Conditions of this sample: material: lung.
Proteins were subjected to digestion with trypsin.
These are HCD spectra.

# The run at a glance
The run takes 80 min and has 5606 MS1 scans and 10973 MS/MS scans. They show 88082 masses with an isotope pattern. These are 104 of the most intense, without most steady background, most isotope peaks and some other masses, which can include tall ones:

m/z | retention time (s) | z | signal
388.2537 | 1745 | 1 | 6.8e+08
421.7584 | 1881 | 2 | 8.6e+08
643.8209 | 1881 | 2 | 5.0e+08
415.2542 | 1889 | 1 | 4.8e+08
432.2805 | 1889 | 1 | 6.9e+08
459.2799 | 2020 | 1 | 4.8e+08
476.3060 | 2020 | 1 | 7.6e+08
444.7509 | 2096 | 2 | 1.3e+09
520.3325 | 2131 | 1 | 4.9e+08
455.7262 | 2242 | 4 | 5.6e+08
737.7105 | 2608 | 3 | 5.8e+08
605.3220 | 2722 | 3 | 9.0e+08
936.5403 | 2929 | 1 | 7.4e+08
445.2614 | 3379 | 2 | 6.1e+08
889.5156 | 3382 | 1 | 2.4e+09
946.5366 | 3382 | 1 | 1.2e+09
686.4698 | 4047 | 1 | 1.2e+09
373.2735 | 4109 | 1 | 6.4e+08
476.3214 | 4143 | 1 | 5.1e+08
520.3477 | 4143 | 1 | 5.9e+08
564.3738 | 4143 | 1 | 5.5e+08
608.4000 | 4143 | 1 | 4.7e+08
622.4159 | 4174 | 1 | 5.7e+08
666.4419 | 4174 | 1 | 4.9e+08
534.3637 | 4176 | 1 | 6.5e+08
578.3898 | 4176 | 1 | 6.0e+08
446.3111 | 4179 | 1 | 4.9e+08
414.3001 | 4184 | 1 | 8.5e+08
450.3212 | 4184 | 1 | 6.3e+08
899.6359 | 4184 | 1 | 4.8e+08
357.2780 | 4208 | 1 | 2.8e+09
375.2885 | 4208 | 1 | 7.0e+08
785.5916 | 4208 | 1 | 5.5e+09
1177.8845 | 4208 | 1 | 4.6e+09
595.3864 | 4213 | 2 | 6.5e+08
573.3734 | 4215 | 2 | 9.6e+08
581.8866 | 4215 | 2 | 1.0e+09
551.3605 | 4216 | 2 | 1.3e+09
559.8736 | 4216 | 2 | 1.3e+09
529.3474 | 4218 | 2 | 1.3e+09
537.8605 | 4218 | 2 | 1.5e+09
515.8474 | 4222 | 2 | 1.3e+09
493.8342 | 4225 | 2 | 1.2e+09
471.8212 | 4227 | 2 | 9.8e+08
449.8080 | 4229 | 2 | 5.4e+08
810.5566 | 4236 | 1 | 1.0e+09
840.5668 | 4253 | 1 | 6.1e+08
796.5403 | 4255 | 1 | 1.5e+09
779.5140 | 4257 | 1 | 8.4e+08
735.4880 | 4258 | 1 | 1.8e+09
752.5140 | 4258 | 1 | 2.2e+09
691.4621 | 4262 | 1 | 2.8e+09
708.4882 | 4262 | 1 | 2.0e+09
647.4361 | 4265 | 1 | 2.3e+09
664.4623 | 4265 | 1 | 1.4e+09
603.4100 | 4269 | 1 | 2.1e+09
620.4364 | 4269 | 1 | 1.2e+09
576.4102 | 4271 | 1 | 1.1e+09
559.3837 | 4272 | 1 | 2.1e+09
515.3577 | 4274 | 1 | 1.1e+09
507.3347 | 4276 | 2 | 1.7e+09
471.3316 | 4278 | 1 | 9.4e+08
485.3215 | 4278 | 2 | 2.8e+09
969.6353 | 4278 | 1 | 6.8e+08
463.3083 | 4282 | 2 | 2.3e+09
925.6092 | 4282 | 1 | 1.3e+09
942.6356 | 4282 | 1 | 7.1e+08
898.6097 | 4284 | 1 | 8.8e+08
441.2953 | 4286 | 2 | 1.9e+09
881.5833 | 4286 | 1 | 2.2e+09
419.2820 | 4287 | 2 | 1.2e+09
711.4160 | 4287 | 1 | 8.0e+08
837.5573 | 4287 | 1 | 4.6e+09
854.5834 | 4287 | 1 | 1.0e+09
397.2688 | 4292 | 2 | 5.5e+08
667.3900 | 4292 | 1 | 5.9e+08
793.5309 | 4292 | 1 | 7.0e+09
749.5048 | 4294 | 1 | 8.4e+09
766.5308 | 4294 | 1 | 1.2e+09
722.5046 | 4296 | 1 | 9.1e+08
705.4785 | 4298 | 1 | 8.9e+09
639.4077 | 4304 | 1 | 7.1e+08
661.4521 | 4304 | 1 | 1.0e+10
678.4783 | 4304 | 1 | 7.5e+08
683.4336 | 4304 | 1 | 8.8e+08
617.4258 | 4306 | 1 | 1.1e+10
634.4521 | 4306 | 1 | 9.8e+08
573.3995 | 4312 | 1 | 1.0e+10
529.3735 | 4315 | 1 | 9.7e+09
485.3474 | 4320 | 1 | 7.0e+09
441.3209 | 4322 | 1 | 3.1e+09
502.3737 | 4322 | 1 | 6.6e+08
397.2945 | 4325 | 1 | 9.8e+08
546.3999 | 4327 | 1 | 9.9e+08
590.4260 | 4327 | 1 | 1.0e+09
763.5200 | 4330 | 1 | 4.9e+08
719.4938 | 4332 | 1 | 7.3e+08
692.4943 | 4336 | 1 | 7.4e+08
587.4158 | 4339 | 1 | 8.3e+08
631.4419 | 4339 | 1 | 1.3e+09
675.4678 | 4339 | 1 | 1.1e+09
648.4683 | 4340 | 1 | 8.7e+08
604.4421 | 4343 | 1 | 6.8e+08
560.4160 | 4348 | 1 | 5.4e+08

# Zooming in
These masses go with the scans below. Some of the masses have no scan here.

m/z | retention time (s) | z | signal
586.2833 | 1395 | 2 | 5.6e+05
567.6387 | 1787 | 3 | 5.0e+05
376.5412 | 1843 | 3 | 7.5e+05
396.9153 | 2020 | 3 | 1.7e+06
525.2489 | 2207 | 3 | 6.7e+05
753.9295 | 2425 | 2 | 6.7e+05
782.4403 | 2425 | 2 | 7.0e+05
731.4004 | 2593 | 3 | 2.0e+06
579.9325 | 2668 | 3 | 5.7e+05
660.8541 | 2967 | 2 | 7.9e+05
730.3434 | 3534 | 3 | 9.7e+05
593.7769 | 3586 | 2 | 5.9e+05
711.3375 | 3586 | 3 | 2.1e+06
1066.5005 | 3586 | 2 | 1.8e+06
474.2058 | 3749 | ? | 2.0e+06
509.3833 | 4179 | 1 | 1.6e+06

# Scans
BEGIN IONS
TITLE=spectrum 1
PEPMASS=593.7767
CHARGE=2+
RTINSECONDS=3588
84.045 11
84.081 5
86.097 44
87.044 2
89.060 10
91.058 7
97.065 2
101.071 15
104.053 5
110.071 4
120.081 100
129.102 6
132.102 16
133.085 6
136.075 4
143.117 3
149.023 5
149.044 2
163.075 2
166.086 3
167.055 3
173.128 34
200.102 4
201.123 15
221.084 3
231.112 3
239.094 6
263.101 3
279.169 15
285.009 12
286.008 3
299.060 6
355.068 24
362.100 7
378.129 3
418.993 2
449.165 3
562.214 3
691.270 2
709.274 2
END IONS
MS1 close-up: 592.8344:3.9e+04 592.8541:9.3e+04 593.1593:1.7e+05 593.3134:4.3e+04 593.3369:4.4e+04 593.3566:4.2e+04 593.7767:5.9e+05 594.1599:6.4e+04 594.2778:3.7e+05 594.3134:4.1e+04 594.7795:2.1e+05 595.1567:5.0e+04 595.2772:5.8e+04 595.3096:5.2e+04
Top candidate: TVMDDFAQFL - 0.99
Matched peaks:
ion	m/z
immonium Q-NH3	84.045
immonium L/I	86.097
immonium Q	101.071
immonium M	104.053
immonium F	120.081
y1+	132.102
a2+	173.128
internal AQ	200.102
b2+	201.123
internal DF	263.101
y2+	279.169
internal MDD	362.100
internal DDF	378.129
internal DDFA	449.165
b5+	562.214
b6-H2O+	691.270

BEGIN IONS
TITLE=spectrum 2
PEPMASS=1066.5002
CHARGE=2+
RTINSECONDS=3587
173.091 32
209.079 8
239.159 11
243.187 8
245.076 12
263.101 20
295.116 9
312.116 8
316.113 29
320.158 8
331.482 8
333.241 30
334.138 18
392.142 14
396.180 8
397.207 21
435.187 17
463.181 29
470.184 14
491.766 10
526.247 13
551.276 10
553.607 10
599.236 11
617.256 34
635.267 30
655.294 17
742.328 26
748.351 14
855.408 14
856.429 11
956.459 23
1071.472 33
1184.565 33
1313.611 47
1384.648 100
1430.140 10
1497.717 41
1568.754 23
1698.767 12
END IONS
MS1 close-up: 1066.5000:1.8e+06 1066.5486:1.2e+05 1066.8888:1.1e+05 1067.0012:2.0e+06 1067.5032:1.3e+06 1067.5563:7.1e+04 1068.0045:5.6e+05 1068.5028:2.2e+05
Top candidate: TAFDEAIAELDTLSEESYK - 0.99
Matched peaks:
ion	m/z
b2+	173.091
internal DE	245.076
internal FD	263.101
internal DEA	316.113
b3+	320.158
internal AFD	334.138
internal FDE	392.142
y3+	397.207
b4+	435.187
internal AFDE	463.181
y4+	526.247
b6-H2O+	617.256
b6+	635.267
y5+	655.294
y6+	742.328
b7+	748.351
y7+	855.408
y8+	956.459
y9+	1071.472
y10+	1184.565
y11+	1313.611
y12+	1384.648
y13+	1497.717
y14+	1568.754

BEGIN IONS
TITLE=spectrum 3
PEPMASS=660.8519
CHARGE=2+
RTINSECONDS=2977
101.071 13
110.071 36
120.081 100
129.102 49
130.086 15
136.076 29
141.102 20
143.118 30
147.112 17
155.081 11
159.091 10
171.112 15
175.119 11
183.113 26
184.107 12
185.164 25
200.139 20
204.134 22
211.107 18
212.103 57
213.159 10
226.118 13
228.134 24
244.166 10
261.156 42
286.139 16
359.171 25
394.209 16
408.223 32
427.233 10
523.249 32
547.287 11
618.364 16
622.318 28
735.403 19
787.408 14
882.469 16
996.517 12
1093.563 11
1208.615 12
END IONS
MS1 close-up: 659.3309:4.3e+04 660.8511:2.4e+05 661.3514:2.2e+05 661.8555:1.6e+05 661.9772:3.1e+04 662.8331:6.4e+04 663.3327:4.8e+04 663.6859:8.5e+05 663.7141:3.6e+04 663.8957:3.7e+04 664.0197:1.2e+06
Top candidate: no reliable match

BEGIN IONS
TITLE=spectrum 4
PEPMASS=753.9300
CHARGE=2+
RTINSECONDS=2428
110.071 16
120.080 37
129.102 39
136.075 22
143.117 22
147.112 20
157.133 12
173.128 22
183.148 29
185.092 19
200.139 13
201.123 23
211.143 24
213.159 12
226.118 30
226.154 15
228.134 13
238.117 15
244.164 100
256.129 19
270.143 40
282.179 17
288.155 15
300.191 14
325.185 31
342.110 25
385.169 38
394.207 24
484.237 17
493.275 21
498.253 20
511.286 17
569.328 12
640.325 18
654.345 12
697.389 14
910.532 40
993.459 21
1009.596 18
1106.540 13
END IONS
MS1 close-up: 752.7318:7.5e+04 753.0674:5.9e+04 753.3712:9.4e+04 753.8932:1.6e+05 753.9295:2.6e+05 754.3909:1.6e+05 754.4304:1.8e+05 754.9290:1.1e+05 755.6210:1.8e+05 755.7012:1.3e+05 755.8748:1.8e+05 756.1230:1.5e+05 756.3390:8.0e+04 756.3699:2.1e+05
Top candidate: LPSAEVGVPQVSVPK - 0.98
Matched peaks:
ion	m/z
y1-H2O+	129.102
y1+	147.112
a2+	183.148
b2+	211.143
y2-H2O+	226.154
internal PSA-H2O	238.117
y2+	244.164
internal PSA	256.129
internal VPQ	325.185
internal PSAE	385.169
internal PSAEV	484.237
b5+	498.253
internal PQVSV	511.286
b7+	654.345
y14++	697.389
y9+	910.532
y10+	1009.596

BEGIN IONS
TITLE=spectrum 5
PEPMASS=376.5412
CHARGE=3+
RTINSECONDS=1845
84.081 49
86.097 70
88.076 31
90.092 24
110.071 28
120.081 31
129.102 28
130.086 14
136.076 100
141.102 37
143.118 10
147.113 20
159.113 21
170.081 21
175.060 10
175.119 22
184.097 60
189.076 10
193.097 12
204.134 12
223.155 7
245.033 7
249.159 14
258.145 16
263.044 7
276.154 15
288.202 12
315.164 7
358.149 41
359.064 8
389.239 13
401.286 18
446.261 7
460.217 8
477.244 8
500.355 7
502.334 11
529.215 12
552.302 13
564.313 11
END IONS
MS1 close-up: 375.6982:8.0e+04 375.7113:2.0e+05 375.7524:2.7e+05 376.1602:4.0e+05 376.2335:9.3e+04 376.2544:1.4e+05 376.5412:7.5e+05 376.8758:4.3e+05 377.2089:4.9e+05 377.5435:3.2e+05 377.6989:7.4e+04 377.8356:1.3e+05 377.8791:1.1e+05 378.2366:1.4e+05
Top candidate: [+57.0215]-KFSGVYLEK - 0.65
Matched peaks:
ion	m/z
immonium K-NH3	84.081
immonium L/I	86.097
immonium F	120.081
y1-H2O+	129.102
y1-NH3+	130.086
immonium Y	136.076
y1+	147.113
y2-H2O+	258.145
y2+	276.154
y3+	389.239
b4-NH3+	460.217
b4+	477.244
y4+	552.302

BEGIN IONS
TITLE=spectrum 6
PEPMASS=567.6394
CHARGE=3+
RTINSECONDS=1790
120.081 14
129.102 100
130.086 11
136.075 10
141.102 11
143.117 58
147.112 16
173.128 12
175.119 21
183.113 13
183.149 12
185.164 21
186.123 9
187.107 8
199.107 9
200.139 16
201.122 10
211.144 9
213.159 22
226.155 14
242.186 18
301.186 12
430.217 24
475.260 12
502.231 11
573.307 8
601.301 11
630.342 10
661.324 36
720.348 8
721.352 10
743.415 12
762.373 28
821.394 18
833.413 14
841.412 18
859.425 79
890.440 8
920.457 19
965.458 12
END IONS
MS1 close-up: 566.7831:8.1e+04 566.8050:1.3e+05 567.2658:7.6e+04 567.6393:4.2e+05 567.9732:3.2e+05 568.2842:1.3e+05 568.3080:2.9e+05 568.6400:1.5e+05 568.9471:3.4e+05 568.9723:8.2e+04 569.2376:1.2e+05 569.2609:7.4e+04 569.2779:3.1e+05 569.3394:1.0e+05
Top candidate: IKPLGSM[+15.9949]VPTGETQAR - 0.75; IKP[+15.9949]LGSMVPTGETQAR - 0.10
Matched peaks for the leading candidate:
ion	m/z
y1+	175.119
b2+	242.186
y8++	430.217
y4+	475.260
internal PLGSM[+15.9949]	502.231
internal PLGSM[+15.9949]V	601.301
y6+	661.324
y14-H2O++	721.352
b7+	743.415
y7+	762.373
y8-H2O+	841.412
y8+	859.425

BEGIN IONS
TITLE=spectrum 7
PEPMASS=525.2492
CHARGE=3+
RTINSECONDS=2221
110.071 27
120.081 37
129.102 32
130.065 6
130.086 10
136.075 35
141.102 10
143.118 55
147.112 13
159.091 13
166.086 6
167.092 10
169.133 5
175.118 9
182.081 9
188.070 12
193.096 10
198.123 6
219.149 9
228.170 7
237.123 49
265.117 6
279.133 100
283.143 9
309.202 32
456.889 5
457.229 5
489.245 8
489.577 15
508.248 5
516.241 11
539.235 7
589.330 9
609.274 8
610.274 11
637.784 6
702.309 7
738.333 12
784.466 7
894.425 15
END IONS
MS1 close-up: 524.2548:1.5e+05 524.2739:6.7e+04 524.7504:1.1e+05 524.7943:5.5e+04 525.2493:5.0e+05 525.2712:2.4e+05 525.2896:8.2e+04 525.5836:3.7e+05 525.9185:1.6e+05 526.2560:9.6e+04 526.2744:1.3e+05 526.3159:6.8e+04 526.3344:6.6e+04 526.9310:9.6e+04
Top candidate: [+57.0215]-LWADHGVQAC[+57.0215]FGR - 0.75
Matched peaks:
ion	m/z
immonium H	110.071
immonium F	120.081
a1+	143.118
immonium W	159.091
y1+	175.118
y9++	516.241
y4+	539.235
y11++	609.274
y5+	610.274
y12++	702.309
y6+	738.333
y8+	894.425

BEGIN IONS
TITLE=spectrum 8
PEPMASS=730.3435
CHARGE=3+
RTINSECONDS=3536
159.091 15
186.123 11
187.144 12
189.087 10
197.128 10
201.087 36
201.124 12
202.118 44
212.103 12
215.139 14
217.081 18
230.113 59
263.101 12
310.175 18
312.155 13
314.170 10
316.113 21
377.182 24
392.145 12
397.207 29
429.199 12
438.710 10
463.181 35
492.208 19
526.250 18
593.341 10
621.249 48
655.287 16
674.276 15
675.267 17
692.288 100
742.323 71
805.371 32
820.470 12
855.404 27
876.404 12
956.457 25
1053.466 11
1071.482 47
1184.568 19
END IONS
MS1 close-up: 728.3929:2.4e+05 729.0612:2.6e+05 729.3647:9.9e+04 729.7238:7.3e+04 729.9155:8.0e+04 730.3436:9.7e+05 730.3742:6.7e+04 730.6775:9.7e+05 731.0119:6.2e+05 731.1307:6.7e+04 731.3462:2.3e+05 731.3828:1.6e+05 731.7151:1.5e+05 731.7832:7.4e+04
Relative to scan 2, the neutral mass is about 57.02 Da heavier. Shared peaks include scan 2's y3+, y4+, y5+, y6+, y7+, y8+, y9+ and y10+. Shifted by that mass: scan 2's b2+ to 230.113, b3+ to 377.182, b4+ to 492.208, b6+ to 692.288, b7+ to 805.371.
Top candidate: [+57.0215]-TAFDEAIAELDTLSEESYK - 0.75
Matched peaks:
ion	m/z
internal TL-CO	187.144
internal DT-CO	189.087
internal TL-H2O	197.128
internal EA	201.087
internal LS	201.124
a2+	202.118
b2-H2O+	212.103
internal TL	215.139
internal DT	217.081
b2+	230.113
internal FD	263.101
y2+	310.175
internal EAI	314.170
internal DEA	316.113
b3+	377.182
internal FDE	392.145
y3+	397.207
internal DEAI	429.199
internal AFDE	463.181
b4+	492.208
y4+	526.250
b5+	621.249
y5+	655.287
b6-H2O+	674.276
b6+	692.288
y6+	742.323
b7+	805.371
y7+	855.404
b8+	876.404
y8+	956.457
y9-H2O+	1053.466
y9+	1071.482
y10+	1184.568

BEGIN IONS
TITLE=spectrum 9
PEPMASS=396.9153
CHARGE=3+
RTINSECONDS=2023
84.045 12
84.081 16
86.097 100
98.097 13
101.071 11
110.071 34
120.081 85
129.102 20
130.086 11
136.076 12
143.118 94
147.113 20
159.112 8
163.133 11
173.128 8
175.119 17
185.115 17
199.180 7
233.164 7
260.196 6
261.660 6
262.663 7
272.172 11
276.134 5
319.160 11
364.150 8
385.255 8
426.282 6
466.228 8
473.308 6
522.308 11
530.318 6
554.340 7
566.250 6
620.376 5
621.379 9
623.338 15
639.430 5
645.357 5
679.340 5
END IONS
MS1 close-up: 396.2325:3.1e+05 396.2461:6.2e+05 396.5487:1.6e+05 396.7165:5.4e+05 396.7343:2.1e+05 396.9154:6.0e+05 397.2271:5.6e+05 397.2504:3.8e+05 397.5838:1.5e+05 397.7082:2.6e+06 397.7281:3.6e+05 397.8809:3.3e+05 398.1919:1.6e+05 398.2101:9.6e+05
Top candidate: [+57.0215]-RLVQIHIPR - 0.55
Matched peaks:
ion	m/z
immonium Q-NH3	84.045
immonium L/I	86.097
immonium Q	101.071
immonium H	110.071
y1+	175.119
y4++	261.660
y2+	272.172
y3+	385.255
b3+	426.282
b4+	554.340

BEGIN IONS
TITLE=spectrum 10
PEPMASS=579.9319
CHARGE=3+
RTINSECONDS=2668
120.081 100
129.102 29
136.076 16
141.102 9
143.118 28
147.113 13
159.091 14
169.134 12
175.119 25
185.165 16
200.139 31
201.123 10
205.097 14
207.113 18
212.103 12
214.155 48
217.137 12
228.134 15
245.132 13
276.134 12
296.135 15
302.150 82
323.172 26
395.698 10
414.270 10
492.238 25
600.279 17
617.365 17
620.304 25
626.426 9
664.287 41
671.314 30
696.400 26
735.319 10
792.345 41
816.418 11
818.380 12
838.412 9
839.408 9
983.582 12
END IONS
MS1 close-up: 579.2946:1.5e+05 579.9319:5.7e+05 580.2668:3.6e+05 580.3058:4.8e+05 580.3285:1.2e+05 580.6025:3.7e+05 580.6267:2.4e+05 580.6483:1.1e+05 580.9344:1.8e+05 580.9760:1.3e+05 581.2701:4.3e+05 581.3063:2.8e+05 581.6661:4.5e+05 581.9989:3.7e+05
Top candidate: SFVHEAFQGAGDMWR - 0.99
Matched peaks:
ion	m/z
immonium F	120.081
immonium W	159.091
y1+	175.119
a2+	207.113
y3+	492.238
b5+	600.279
y5+	664.287
b6+	671.314
y6+	735.319
y7+	792.345
b7+	818.380

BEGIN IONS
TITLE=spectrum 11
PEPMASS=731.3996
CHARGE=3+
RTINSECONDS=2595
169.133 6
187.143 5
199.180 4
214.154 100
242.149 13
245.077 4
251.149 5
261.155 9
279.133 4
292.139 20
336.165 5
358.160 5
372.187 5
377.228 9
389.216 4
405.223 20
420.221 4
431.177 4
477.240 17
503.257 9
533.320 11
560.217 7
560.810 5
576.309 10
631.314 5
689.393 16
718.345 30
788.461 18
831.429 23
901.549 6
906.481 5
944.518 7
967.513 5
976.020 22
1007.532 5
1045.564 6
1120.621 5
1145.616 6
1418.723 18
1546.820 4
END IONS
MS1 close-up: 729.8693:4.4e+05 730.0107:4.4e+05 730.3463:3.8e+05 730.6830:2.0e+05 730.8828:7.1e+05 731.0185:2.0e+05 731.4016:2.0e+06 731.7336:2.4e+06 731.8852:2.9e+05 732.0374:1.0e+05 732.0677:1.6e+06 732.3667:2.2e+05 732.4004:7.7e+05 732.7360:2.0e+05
Top candidate: [+57.0215]-ALPGHLKPFETLLSQNQGGK - 0.70
Matched peaks:
ion	m/z
a2+	214.154
b2+	242.149
internal HL	251.149
y3+	261.155
internal PGH	292.139
y4-NH3+	372.187
y4+	389.216
internal LPGH	405.223
y5+	503.257
internal PGHLK	533.320
y6+	631.314
y7+	718.345
y8+	831.429
y9+	944.518
y18-NH3++	967.513
y18++	976.020
y10+	1045.564
y13+	1418.723
y14+	1546.820

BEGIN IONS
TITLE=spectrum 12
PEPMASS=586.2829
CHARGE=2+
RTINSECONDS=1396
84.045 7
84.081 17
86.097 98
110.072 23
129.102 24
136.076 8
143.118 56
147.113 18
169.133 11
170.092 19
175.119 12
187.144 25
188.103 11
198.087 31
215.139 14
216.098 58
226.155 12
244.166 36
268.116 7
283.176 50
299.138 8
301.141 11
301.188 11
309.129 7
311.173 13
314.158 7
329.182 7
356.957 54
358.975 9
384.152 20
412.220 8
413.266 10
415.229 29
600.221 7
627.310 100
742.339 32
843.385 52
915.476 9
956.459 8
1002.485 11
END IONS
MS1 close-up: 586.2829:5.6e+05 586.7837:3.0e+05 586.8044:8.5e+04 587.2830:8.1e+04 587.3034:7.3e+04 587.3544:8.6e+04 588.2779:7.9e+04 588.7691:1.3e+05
Top candidate: GGTLTDPDGNPK - 0.99
Matched peaks:
ion	m/z
immonium K-NH3	84.081
immonium L/I	86.097
y1-H2O+	129.102
y1+	147.113
internal TL-CO	187.144
a3+	188.103
b3-H2O+	198.087
internal TL	215.139
b3+	216.098
y2-H2O+	226.155
y2+	244.166
a4+	301.188
b4-H2O+	311.173
y6++	314.158
b4+	329.182
internal PDGN	384.152
b5-H2O+	412.220
y4+	415.229
y6+	627.310
y7+	742.339
y8+	843.385

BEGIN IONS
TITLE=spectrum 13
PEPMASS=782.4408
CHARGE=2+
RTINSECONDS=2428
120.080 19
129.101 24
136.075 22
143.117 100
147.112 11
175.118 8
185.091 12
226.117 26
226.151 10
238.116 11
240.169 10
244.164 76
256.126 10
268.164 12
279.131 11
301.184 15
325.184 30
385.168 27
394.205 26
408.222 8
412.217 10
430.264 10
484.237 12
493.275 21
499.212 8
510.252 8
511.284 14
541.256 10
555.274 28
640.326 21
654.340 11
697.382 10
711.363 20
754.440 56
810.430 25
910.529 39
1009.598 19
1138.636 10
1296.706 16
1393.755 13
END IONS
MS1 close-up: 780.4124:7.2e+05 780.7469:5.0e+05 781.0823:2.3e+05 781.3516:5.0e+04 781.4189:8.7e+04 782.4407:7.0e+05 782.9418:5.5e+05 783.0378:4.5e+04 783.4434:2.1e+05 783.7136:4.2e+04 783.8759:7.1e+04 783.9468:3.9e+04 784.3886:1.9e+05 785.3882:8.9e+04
Relative to scan 4, this peptide measures about 57.02 Da heavier. Recurring here: that scan's y1+, y2+, y9+, y10+ and y14++. Shifted by that mass: that scan's b2+ to 268.164, b5+ to 555.274, b7+ to 711.363.
Top candidate: [+57.0215]-LPSAEVGVPQVSVPK - 0.85
Matched peaks:
ion	m/z
y1-H2O+	129.101
a1+	143.117
y1+	147.112
internal PS	185.091
internal PQ	226.117
y2-H2O+	226.151
internal PSA-H2O	238.116
a2+	240.169
y2+	244.164
internal PSA	256.126
b2+	268.164
internal VPQ	325.184
internal PSAE	385.168
b4-H2O+	408.222
internal PQVS	412.217
y4+	430.264
internal PSAEV	484.237
internal PQVSV	511.284
internal PSAEVG	541.256
b5+	555.274
b6+	654.340
y14++	697.382
b7+	711.363
y7+	754.440
b8+	810.430
y9+	910.529
y10+	1009.598
y11+	1138.636
y13+	1296.706
y14+	1393.755

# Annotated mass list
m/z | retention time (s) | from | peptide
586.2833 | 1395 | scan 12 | GGTLTDPDGNPK
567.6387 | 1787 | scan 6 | IKPLGSM[+15.9949]VPTGETQAR (site uncertain)
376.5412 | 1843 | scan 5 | [+57.0215]-KFSGVYLEK (uncertain)
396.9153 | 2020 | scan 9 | [+57.0215]-RLVQIHIPR (uncertain)
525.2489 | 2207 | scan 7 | [+57.0215]-LWADHGVQAC[+57.0215]FGR (uncertain)
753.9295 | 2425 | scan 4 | LPSAEVGVPQVSVPK
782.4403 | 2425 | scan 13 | [+57.0215]-LPSAEVGVPQVSVPK
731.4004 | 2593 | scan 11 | [+57.0215]-ALPGHLKPFETLLSQNQGGK (uncertain)
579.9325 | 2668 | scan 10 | SFVHEAFQGAGDMWR
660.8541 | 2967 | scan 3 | not assigned
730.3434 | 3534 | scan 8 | [+57.0215]-TAFDEAIAELDTLSEESYK (uncertain)
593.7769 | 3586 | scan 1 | TVMDDFAQFL
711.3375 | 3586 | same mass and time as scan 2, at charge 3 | TAFDEAIAELDTLSEESYK
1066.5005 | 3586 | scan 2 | TAFDEAIAELDTLSEESYK
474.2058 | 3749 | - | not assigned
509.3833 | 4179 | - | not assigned